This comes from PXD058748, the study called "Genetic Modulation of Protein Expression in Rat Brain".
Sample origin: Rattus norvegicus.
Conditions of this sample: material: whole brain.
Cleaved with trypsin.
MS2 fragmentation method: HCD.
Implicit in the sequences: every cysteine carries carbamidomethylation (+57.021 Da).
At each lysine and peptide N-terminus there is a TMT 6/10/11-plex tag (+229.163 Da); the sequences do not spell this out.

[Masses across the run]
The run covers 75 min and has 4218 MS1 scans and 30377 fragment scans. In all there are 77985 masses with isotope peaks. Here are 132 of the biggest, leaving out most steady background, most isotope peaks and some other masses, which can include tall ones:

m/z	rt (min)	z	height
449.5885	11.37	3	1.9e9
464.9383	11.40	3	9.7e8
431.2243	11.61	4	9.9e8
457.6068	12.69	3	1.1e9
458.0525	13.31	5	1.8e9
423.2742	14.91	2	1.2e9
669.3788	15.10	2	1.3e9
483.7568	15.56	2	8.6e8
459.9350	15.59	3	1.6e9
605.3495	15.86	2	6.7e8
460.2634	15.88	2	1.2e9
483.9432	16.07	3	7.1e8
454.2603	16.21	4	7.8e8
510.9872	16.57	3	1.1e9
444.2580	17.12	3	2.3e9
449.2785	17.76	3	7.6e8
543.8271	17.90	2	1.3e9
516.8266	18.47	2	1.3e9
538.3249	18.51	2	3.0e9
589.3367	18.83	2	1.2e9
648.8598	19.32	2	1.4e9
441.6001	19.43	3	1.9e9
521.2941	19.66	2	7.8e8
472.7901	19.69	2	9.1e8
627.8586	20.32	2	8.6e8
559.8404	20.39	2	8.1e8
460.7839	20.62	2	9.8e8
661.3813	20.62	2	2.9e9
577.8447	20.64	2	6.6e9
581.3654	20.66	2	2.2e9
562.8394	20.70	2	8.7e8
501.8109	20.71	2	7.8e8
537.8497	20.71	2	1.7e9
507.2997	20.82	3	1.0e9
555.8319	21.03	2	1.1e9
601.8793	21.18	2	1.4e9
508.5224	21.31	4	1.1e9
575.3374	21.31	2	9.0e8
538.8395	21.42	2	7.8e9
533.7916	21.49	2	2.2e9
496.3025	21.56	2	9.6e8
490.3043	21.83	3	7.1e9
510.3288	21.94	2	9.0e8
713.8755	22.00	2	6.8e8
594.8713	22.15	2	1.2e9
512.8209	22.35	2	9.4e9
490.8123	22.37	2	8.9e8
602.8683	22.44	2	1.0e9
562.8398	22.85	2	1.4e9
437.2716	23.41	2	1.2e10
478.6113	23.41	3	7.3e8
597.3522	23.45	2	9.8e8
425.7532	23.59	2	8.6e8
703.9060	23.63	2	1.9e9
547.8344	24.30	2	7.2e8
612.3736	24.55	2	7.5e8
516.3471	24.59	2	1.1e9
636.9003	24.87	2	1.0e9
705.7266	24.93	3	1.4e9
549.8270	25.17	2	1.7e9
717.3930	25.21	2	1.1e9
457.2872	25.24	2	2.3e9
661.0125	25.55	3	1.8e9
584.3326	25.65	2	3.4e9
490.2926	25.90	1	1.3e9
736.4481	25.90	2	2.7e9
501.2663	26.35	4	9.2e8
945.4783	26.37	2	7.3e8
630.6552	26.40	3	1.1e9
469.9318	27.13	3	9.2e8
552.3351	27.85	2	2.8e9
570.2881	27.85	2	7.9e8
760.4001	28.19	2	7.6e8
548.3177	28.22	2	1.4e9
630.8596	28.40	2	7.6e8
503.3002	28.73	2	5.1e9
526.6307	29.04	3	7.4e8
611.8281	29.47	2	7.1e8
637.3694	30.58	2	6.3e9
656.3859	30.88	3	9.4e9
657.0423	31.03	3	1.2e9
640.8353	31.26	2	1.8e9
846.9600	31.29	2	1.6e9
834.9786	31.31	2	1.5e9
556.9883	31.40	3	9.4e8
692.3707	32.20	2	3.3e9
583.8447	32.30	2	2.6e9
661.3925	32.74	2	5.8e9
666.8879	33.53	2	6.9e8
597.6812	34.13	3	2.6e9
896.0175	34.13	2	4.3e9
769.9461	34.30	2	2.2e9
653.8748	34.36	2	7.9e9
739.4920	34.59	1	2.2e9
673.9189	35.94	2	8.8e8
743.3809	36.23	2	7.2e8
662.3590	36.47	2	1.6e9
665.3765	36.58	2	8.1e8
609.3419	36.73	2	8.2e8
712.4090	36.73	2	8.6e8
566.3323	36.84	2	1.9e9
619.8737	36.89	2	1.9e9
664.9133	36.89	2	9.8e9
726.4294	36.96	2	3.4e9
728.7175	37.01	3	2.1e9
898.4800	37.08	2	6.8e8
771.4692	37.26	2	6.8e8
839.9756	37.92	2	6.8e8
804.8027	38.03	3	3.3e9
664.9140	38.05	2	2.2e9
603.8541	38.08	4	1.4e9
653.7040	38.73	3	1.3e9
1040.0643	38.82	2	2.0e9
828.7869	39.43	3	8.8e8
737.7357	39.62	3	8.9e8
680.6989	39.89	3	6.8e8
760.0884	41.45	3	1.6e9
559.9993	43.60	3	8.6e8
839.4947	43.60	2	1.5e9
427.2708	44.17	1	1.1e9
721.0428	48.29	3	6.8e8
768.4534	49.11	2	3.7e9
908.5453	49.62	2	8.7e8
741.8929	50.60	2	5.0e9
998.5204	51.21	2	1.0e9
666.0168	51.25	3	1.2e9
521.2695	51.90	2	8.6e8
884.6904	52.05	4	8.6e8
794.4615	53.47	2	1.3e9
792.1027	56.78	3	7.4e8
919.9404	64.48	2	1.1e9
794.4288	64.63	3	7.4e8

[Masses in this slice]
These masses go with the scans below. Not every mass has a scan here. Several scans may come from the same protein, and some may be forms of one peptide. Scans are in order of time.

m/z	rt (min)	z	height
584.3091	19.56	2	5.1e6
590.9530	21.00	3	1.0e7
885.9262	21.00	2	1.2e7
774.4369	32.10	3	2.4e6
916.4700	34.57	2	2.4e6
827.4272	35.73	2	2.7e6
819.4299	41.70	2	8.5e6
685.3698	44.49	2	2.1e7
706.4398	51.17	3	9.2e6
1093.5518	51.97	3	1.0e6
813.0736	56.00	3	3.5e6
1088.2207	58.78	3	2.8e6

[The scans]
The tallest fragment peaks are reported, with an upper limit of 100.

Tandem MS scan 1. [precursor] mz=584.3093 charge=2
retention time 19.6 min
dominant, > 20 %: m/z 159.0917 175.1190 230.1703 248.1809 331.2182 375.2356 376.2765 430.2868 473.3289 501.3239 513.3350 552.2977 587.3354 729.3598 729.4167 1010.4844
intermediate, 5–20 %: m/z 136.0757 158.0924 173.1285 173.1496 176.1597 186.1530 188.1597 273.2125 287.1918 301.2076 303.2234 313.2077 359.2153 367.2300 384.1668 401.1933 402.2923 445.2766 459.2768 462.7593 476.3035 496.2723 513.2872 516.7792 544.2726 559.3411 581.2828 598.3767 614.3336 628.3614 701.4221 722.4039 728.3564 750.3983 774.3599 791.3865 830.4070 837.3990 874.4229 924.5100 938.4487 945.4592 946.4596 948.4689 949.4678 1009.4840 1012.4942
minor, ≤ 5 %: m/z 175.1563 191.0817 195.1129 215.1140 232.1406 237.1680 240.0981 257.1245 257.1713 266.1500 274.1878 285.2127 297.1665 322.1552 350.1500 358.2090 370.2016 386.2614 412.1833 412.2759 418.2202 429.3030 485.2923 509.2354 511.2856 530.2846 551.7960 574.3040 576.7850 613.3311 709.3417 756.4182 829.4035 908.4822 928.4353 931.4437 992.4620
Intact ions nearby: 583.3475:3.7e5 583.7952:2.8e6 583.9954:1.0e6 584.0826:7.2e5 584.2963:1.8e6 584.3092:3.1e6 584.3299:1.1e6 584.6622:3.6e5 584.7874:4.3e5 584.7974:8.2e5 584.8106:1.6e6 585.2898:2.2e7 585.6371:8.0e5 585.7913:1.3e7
Proposed peptides:
* TQQYWGR	99%
Fragment matches: {"136.0757": "immonium Y", "158.0924": "y1-17", "159.0917": "immonium W", "175.1190": "y1", "215.1140": "y2-17", "230.1703": "intact tag", "232.1406": "y2", "303.2234": "a1", "331.2182": "b1", "401.1933": "y3-17", "418.2202": "y3", "459.2768": "b2", "559.3411": "a3", "581.2828": "y4", "587.3354": "b3", "709.3417": "y5", "722.4039": "a4", "750.3983": "b4", "837.3990": "y6"}
Looks chimeric with: TVAPMPPAQDHK, 3+, precursor 584.00. Ions: y1 376.2765, b2 430.2868, b3 501.3239, y2 513.3350, b4 598.3767, y3 628.3614, b5 729.4167, y4 756.4182, y6 924.5100

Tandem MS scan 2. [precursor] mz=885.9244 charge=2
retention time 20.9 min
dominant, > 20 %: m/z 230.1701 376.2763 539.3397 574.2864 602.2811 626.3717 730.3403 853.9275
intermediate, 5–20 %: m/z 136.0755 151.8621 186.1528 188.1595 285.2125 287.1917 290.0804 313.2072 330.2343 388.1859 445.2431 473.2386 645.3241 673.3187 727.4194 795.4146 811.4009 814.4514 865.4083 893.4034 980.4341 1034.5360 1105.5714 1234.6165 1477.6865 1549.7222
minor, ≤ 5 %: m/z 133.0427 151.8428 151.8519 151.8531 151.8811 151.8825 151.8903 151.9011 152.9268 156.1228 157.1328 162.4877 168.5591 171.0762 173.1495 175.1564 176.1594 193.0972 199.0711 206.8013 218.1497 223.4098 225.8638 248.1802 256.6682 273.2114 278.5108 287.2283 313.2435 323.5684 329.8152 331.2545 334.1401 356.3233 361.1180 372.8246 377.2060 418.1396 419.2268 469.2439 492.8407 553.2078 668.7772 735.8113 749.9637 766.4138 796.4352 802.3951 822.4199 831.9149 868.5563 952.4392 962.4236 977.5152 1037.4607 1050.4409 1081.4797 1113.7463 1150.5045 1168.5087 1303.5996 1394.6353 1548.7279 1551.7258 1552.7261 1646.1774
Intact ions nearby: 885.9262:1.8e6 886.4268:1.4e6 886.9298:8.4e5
Proposed peptides:
* M[Oxidation]CEAGYSTSYK	99%
Fragment matches: {"133.0427": "immonium C(cam)", "136.0755": "immonium Y", "230.1701": "intact tag", "361.1180": "int. CEA", "376.2763": "y1", "377.2060": "b1", "418.1396": "int. CEAG", "473.2386": "b2-64", "539.3397": "y2", "602.2811": "b3-64", "626.3717": "y3", "673.3187": "b4-64", "727.4194": "y4", "730.3403": "b5-64", "796.4352": "y5-18", "814.4514": "y5", "853.9275": "prec-64^2", "893.4034": "b6-64", "977.5152": "y6", "980.4341": "b7-64", "1034.5360": "y7", "1081.4797": "b8-64", "1105.5714": "y8", "1168.5087": "b9-64", "1234.6165": "y9", "1394.6353": "y10"}

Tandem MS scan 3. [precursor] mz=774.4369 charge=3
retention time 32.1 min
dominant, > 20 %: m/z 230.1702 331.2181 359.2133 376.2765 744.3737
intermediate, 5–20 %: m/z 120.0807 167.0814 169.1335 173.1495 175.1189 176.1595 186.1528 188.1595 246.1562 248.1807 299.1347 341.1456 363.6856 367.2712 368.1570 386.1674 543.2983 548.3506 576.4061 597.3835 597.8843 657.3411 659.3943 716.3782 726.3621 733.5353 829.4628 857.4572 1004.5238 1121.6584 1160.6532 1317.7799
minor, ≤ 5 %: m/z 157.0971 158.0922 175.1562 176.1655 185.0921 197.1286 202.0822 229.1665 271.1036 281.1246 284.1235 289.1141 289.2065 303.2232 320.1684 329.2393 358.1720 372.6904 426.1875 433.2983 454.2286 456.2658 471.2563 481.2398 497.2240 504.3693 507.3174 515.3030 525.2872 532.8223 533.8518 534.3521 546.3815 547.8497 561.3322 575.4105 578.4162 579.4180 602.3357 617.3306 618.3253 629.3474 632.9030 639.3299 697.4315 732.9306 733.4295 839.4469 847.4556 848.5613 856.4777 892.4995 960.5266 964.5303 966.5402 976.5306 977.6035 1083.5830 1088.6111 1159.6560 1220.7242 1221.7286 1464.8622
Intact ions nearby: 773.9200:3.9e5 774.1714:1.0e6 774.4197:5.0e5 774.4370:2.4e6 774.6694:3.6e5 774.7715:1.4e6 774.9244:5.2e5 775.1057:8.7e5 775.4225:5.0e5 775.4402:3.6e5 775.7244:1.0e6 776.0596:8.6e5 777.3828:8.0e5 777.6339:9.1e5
Proposed peptides:
* EPSNSIFPVGSEDKK	99%
Fragment matches: {"120.0807": "immonium F", "157.0971": "int. VG", "167.0814": "int. PS-18", "169.1335": "int. PV-28", "185.0921": "int. PS", "197.1286": "int. PV", "202.0822": "int. SN", "230.1702": "intact tag", "271.1036": "int. SNS-18", "281.1246": "int. PSN-18", "289.1141": "int. SNS", "299.1347": "int. PSN", "331.2181": "a1", "359.2133": "b1", "367.2712": "y2^2", "376.2765": "y1", "386.1674": "int. PSNS", "456.2658": "b2", "515.3030": "a3", "525.2872": "b3-18", "532.8223": "y5^2", "543.2983": "b3", "561.3322": "y6^2", "602.3357": "int. EDK", "629.3474": "a4", "639.3299": "b4-18", "657.3411": "b4", "659.3943": "y8^2", "716.3782": "a5", "726.3621": "b5-18", "732.9306": "y9^2", "733.4295": "y9^2 isotope", "733.5353": "y2", "744.3737": "b5", "829.4628": "a6", "839.4469": "b6-18", "848.5613": "y3", "857.4572": "b6", "976.5306": "a7", "977.6035": "y4", "1004.5238": "b7", "1121.6584": "y6", "1220.7242": "y7", "1221.7286": "y7 isotope", "1317.7799": "y8"}

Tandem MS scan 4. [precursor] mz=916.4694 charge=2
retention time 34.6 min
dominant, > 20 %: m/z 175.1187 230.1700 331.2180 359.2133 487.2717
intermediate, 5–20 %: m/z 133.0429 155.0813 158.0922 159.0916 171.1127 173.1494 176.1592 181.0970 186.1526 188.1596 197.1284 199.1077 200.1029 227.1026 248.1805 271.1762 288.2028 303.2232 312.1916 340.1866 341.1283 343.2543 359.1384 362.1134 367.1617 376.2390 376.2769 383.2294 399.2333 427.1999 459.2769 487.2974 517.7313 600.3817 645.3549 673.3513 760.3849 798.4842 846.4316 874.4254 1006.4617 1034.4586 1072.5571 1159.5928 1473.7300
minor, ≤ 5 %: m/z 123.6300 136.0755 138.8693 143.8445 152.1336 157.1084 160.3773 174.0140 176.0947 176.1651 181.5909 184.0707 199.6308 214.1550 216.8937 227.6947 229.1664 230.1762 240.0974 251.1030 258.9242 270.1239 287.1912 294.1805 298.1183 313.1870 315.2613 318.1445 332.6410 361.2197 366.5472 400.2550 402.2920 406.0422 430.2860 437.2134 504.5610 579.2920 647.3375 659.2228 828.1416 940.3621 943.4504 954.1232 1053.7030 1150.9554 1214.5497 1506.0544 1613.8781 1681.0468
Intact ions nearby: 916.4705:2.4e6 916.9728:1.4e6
Proposed peptides:
* EQWSNCPTIAQIR	99%
Fragment matches: {"133.0429": "immonium C(cam)", "157.1084": "y1-18", "158.0922": "y1-17", "159.0916": "immonium W", "175.1187": "y1", "230.1700": "intact tag", "271.1762": "y2-17", "288.2028": "y2", "294.1805": "int. PTI-18", "312.1916": "int. PTI", "313.1870": "int. IAQ", "331.2180": "a1", "341.1283": "int. CPT-18", "359.1384": "int. CPT", "359.2133": "b1", "362.1134": "int. SNC", "383.2294": "int. PTIA", "399.2333": "y3-17", "459.2769": "a2", "487.2717": "b2", "487.2974": "y4", "600.3817": "y5", "645.3549": "a3", "673.3513": "b3", "760.3849": "b4", "798.4842": "y7", "846.4316": "a5", "874.4254": "b5", "1006.4617": "a6", "1034.4586": "b6", "1072.5571": "y9", "1159.5928": "y10", "1214.5497": "b8-18", "1473.7300": "y12"}

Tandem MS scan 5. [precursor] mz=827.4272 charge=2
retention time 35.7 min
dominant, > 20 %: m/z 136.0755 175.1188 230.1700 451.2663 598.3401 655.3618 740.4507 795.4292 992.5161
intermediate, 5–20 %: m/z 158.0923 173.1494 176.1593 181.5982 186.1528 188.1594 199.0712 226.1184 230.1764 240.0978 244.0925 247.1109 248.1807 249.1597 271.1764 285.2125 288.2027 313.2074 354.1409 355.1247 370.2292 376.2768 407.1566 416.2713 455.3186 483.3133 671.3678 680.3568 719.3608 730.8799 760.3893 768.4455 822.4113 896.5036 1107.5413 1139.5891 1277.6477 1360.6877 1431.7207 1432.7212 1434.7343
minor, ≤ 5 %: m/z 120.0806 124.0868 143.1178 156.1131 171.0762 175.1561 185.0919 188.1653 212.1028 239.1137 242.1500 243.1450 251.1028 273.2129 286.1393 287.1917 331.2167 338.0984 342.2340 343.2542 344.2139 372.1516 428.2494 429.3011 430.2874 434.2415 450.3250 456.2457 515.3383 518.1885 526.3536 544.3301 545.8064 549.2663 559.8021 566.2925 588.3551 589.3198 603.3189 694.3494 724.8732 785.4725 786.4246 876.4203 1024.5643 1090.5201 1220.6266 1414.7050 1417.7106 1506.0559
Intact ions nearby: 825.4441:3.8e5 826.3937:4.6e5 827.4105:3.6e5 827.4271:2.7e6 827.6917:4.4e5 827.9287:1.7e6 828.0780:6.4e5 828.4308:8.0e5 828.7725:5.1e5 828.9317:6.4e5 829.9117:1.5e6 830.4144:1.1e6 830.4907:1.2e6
Proposed peptides:
* M[Oxidation]GLDGLQQDYIR	99%
Fragment matches: {"136.0755": "immonium Y", "158.0923": "y1-17", "175.1188": "y1", "230.1700": "intact tag", "271.1764": "y2-17", "286.1393": "int. GLD", "288.2027": "y2", "370.2292": "b2-64", "372.1516": "int. QQD", "407.1566": "int. QDY", "434.2415": "y3-17", "451.2663": "y3", "483.3133": "b3-64", "549.2663": "y4-17", "566.2925": "y4", "598.3401": "b4-64", "655.3618": "b5-64", "694.3494": "y5", "719.3608": "b5", "768.4455": "b6-64", "795.4292": "prec-64^2", "822.4113": "y6", "896.5036": "b7-64", "992.5161": "y8", "1024.5643": "b8-64", "1090.5201": "y9-17", "1107.5413": "y9", "1139.5891": "b9-64", "1220.6266": "y10", "1277.6477": "y11"}

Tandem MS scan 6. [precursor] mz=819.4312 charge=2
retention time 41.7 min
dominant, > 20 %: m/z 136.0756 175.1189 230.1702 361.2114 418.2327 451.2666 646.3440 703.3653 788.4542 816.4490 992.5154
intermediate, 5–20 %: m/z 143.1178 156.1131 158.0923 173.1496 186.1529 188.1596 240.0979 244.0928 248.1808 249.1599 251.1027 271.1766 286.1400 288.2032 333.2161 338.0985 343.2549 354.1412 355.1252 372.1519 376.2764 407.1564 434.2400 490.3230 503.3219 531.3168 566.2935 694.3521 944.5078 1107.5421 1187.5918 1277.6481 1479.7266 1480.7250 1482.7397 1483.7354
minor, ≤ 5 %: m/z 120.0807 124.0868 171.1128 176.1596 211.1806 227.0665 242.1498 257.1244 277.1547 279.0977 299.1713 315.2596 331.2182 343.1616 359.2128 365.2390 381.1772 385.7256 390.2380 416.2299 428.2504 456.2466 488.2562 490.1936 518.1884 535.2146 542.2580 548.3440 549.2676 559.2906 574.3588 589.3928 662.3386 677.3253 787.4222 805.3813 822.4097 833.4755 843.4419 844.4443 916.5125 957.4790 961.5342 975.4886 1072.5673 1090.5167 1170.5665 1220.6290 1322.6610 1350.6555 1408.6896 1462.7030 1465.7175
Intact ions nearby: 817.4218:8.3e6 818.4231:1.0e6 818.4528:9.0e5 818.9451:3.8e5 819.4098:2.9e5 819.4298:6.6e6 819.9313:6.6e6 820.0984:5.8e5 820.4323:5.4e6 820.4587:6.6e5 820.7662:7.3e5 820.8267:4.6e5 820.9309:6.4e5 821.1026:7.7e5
Compared with scan 5, this peptide measures about 15.99 Da lighter. The peaks in common include scan 5's y3, y4, y5, y6, y8, y9, y10 and y11. Moved by the same mass: scan 5's b5 to 703.3653.
Proposed peptides:
* MGLDGLQQDYIR	99%
Fragment matches: {"136.0756": "immonium Y", "143.1178": "int. GL-28", "158.0923": "y1-17", "171.1128": "int. GL", "175.1189": "y1", "230.1702": "intact tag", "242.1498": "int. LQ", "244.0928": "int. QD", "249.1599": "int. YI-28", "251.1027": "int. DY-28", "257.1244": "int. QQ", "271.1766": "y2-17", "277.1547": "int. YI", "279.0977": "int. DY", "286.1400": "int. GLD", "288.2032": "y2", "299.1713": "int. GLQ", "333.2161": "a1", "343.1616": "int. GLDG", "361.2114": "b1", "372.1519": "int. QQD", "390.2380": "a2", "407.1564": "int. QDY", "418.2327": "b2", "434.2400": "y3-17", "451.2666": "y3", "503.3219": "a3", "531.3168": "b3", "535.2146": "int. QQDY", "549.2676": "y4-17", "566.2935": "y4", "646.3440": "b4", "677.3253": "y5-17", "694.3521": "y5", "703.3653": "b5", "788.4542": "a6", "805.3813": "y6-17", "816.4490": "b6", "822.4097": "y6", "916.5125": "a7", "944.5078": "b7", "975.4886": "y8-17", "992.5154": "y8", "1072.5673": "b8", "1090.5167": "y9-17", "1107.5421": "y9", "1170.5665": "b9-17", "1187.5918": "b9", "1220.6290": "y10", "1277.6481": "y11", "1322.6610": "a10", "1350.6555": "b10"}

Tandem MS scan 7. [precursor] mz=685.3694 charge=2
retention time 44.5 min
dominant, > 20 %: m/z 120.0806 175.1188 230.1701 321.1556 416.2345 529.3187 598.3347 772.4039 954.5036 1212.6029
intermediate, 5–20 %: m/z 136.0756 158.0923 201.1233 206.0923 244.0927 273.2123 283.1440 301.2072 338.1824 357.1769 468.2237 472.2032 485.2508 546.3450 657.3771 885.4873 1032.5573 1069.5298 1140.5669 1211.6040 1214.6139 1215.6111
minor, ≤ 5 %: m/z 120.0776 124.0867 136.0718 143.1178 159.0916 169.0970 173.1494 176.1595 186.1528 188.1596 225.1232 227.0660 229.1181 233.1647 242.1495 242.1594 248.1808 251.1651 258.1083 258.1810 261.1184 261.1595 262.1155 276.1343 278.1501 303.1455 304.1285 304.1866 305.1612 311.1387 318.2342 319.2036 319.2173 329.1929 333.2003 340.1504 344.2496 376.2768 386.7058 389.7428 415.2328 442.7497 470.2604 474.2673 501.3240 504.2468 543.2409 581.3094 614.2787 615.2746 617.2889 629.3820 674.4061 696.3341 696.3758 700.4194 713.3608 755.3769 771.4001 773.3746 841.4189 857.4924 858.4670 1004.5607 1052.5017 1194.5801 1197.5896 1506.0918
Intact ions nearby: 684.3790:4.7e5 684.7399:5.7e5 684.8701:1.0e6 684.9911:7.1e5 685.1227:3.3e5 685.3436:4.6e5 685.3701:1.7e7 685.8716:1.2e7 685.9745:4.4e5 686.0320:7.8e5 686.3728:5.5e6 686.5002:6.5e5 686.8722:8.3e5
Proposed peptides:
* ADIQDIFYR	99%
Fragment matches: {"120.0806": "immonium F", "136.0756": "immonium Y", "158.0923": "y1-17", "175.1188": "y1", "201.1233": "int. DI-28", "229.1181": "int. DI", "230.1701": "intact tag", "233.1647": "int. IF-28", "242.1495": "int. IQ", "244.0927": "int. QD", "261.1595": "int. IF", "273.2123": "a1", "283.1440": "int. FY-28", "301.2072": "b1", "311.1387": "int. FY", "321.1556": "y2-17", "338.1824": "y2", "357.1769": "int. DIQ", "416.2345": "b2", "468.2237": "y3-17", "470.2604": "int. IQDI", "472.2032": "int. DIQD", "485.2508": "y3", "501.3240": "a3", "504.2468": "int. QDIF", "529.3187": "b3", "581.3094": "y4-17", "598.3347": "y4", "629.3820": "a4", "657.3771": "b4", "696.3341": "y5-17", "713.3608": "y5", "755.3769": "b5-17", "772.4039": "b5", "841.4189": "y6", "857.4924": "a6", "885.4873": "b6", "954.5036": "y7", "1004.5607": "a7", "1032.5573": "b7", "1052.5017": "y8-17", "1069.5298": "y8"}

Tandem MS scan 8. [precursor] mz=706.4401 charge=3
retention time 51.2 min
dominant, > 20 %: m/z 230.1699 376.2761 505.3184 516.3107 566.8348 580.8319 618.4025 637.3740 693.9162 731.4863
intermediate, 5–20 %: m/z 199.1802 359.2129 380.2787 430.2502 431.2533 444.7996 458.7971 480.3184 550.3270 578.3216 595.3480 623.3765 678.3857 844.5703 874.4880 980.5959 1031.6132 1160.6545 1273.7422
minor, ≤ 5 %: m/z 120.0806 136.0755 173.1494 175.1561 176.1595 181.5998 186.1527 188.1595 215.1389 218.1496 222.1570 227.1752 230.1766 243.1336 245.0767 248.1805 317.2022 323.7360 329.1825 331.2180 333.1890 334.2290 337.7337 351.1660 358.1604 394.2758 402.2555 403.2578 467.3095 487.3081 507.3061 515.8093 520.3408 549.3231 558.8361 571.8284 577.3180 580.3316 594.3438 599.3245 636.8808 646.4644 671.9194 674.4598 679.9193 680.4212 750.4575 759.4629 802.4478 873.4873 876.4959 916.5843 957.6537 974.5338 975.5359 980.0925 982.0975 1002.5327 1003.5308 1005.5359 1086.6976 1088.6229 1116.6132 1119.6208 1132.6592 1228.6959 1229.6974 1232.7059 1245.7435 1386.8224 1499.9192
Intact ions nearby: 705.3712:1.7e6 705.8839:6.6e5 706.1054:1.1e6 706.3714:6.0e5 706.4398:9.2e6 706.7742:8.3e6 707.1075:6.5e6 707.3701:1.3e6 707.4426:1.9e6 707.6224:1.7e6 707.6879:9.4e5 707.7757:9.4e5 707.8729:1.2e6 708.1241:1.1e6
Proposed peptides:
* SKLEDEILLLEK	99%
Fragment matches: {"199.1802": "int. IL-28", "215.1389": "int. LE-28", "227.1752": "int. IL", "230.1699": "intact tag", "243.1336": "int. LE", "245.0767": "int. ED", "317.2022": "b1", "337.7337": "b2^2", "358.1604": "int. LED", "376.2761": "y1", "394.2758": "b3^2", "458.7971": "b4^2", "487.3081": "y2-18", "505.3184": "y2", "507.3061": "b5-18^2", "516.3107": "b5^2", "571.8284": "b6-18^2", "580.8319": "b6^2", "618.4025": "y3", "637.3740": "b7^2", "646.4644": "a2", "674.4598": "b2", "693.9162": "b8^2", "731.4863": "y4", "750.4575": "b9^2", "844.5703": "y5", "916.5843": "b4", "957.6537": "y6", "1031.6132": "b5", "1086.6976": "y7", "1132.6592": "a6", "1160.6545": "b6", "1245.7435": "a7", "1273.7422": "b7", "1386.8224": "b8", "1499.9192": "b9"}

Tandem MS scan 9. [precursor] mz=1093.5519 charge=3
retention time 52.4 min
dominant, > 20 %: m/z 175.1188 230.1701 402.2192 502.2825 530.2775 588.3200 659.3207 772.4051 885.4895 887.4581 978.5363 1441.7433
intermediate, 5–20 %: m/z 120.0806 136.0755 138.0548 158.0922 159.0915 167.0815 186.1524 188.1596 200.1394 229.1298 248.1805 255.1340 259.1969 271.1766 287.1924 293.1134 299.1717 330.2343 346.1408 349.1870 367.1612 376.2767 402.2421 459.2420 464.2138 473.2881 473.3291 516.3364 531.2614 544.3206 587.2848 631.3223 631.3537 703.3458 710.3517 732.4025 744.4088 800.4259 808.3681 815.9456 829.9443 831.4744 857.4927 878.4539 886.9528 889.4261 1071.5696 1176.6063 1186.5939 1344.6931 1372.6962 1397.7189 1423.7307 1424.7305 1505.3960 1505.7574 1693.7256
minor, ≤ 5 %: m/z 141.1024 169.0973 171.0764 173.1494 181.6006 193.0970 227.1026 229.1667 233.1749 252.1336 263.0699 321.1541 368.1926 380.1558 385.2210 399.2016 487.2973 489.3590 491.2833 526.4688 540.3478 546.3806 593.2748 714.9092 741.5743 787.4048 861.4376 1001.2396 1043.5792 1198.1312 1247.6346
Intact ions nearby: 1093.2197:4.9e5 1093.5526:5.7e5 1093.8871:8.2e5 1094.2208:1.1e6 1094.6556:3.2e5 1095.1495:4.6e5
Proposed peptides:
* GDGAELIWDKDDPPAM[Oxidation]DFVTSAANLR	99%
Fragment matches: {"120.0806": "immonium F", "141.1024": "int. PA-28", "158.0922": "y1-17", "159.0915": "immonium W", "169.0973": "int. PA", "175.1188": "y1", "230.1701": "intact tag", "259.1969": "a1", "263.0699": "int. M[Oxidation]D", "271.1766": "y2-17", "287.1924": "b1", "299.1717": "int. ANL", "385.2210": "y3-17", "402.2192": "b2", "402.2421": "y3", "459.2420": "b3", "473.2881": "y4", "502.2825": "a4", "530.2775": "b4", "544.3206": "y5", "588.3200": "int. DKD", "631.3223": "a5", "631.3537": "y6", "659.3207": "b5", "703.3458": "int. DKDD", "732.4025": "y7", "744.4088": "a6", "772.4051": "b6", "829.9443": "b11^2", "831.4744": "y8", "857.4927": "a7", "878.4539": "b12-18^2", "885.4895": "b7", "887.4581": "b12^2", "978.5363": "y9", "1043.5792": "a8", "1071.5696": "b8", "1176.6063": "y11-64", "1186.5939": "b9", "1247.6346": "y12-64", "1344.6931": "y13-64", "1441.7433": "y14-64", "1505.7574": "y14"}

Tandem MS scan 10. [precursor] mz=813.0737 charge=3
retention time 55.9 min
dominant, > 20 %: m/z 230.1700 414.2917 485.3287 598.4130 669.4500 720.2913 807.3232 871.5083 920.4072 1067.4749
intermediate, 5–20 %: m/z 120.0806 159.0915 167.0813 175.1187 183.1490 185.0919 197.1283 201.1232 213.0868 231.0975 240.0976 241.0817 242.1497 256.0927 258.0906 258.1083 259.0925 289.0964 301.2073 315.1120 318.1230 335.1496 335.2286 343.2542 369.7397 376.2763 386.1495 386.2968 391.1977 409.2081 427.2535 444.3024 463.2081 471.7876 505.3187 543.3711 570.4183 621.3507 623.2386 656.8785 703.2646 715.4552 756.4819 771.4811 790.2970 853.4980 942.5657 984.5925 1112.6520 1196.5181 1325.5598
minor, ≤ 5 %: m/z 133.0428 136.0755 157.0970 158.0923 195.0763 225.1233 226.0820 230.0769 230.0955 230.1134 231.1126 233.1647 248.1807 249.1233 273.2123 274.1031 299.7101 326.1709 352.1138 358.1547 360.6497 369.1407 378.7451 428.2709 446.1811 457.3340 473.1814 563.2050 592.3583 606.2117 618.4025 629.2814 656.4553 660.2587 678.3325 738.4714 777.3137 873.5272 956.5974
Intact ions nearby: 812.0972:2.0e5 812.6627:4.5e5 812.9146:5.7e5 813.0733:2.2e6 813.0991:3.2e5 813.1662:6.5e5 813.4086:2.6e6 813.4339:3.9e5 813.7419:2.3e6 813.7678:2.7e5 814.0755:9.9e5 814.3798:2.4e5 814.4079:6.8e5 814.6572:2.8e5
Proposed peptides:
* AIAIASDLQEEFISPCGACR	99%
Fragment matches: {"120.0806": "immonium F", "133.0428": "immonium C(cam)", "157.0970": "int. SP-28", "158.0923": "y1-17", "167.0813": "int. SP-18", "175.1187": "y1", "185.0919": "int. SP", "201.1232": "int. IS", "230.0955": "int. PC-28", "230.1134": "int. QE-28", "230.1700": "intact tag", "231.0975": "int. EE-28", "240.0976": "int. QE-18", "241.0817": "int. EE-18", "242.1497": "int. LQ", "256.0927": "int. ASD-18", "258.0906": "int. PC", "258.1083": "int. QE", "259.0925": "int. EE", "273.2123": "a1", "274.1031": "int. ASD", "289.0964": "int. CGA", "301.2073": "b1", "315.1120": "int. PCG", "318.1230": "y2-17", "335.1496": "y2", "360.6497": "y6^2", "386.1495": "int. PCGA", "386.2968": "a2", "414.2917": "b2", "446.1811": "y4-17", "457.3340": "a3", "463.2081": "y4", "485.3287": "b3", "570.4183": "a4", "598.4130": "b4", "606.2117": "y5-17", "623.2386": "y5", "669.4500": "b5", "703.2646": "y6-17", "720.2913": "y6", "738.4714": "b6-18", "756.4819": "b6", "790.2970": "y7-17", "807.3232": "y7", "853.4980": "b7-18", "871.5083": "b7", "920.4072": "y8", "956.5974": "a8", "984.5925": "b8", "1067.4749": "y9", "1112.6520": "b9", "1196.5181": "y10", "1325.5598": "y11"}

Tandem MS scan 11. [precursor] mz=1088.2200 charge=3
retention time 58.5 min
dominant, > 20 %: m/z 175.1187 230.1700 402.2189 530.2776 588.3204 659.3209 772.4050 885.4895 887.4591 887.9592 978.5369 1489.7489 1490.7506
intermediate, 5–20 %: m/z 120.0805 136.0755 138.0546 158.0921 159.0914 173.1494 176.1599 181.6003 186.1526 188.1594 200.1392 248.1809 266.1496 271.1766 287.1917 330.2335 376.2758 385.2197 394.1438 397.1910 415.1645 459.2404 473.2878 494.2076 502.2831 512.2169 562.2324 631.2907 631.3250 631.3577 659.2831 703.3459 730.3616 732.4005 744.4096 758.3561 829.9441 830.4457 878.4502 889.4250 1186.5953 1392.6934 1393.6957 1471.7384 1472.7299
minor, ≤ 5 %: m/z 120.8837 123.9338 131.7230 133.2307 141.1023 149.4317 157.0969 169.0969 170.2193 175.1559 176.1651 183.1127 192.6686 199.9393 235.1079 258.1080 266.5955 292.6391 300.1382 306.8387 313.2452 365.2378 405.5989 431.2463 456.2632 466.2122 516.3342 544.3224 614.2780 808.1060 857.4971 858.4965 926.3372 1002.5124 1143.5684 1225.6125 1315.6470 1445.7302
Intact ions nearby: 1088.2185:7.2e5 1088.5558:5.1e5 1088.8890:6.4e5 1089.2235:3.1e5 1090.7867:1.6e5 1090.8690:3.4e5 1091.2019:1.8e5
Against scan 9, the neutral mass is about 16.00 Da lighter. The peaks in common include that scan's b11^2, b12^2, y1, y4, y5, y6, y7 and y9. Shifted by that mass: scan 9's y14 to 1489.7489.
Proposed peptides:
* GDGAELIWDKDDPPAMDFVTSAANLR	99%
Fragment matches: {"120.0805": "immonium F", "141.1023": "int. PA-28", "158.0921": "y1-17", "159.0914": "immonium W", "169.0969": "int. PA", "175.1187": "y1", "230.1700": "intact tag", "258.1080": "int. GAE", "266.1496": "int. PPA", "271.1766": "y2-17", "287.1917": "b1", "300.1382": "int. PAM", "385.2197": "y3-17", "394.1438": "int. MDF", "397.1910": "int. PPAM", "402.2189": "b2", "415.1645": "int. PAMD", "431.2463": "a3", "459.2404": "b3", "473.2878": "y4", "502.2831": "a4", "512.2169": "int. PPAMD", "530.2776": "b4", "544.3224": "y5", "562.2324": "int. PAMDF", "588.3204": "int. DKD", "631.3250": "a5", "631.3577": "y6", "659.2831": "int. PPAMDF", "659.3209": "b5", "703.3459": "int. DKDD", "732.4005": "y7", "744.4096": "a6", "772.4050": "b6", "829.9441": "b11^2", "830.4457": "b11^2 isotope", "857.4971": "a7", "858.4965": "a7 isotope", "878.4502": "b12-18^2", "885.4895": "b7", "887.4591": "b12^2", "887.9592": "b12^2 isotope", "978.5369": "y9", "1186.5953": "b9", "1392.6934": "y13", "1393.6957": "y23-18^2", "1471.7384": "y14-18", "1472.7299": "y14-17", "1489.7489": "y14", "1490.7506": "y14 isotope"}

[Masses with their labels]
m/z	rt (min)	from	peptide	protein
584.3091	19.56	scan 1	TQQYWGR	Ctsb
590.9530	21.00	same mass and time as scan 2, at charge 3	M[Oxidation]CEAGYSTSYK	Ctsb
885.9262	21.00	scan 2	M[Oxidation]CEAGYSTSYK	Ctsb
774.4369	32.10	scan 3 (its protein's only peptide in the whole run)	EPSNSIFPVGSEDKK	Cntn3 (rests on one peptide)
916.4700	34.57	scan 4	EQWSNCPTIAQIR	Ctsb
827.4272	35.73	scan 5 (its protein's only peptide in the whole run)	M[Oxidation]GLDGLQQDYIR	Atp2c1 (rests on one peptide)
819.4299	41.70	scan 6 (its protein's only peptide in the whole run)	MGLDGLQQDYIR	Atp2c1 (rests on one peptide)
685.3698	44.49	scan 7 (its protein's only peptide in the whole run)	ADIQDIFYR	Mrps23 (rests on one peptide)
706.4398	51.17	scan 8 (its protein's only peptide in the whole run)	SKLEDEILLLEK	Mia2 (rests on one peptide)
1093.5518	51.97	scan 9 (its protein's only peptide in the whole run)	GDGAELIWDKDDPPAM[Oxidation]DFVTSAANLR	Uba2 (rests on one peptide)
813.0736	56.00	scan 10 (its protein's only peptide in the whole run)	AIAIASDLQEEFISPCGACR	Cda (rests on one peptide)
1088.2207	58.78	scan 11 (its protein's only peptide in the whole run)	GDGAELIWDKDDPPAMDFVTSAANLR	Uba2 (rests on one peptide)

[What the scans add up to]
- Scans 1, 2 and 4: 3 peptides of Cathepsin B (Ctsb, P00787). These scans cover residues 88-100, 210-220 and 332-338 of its 339 residues.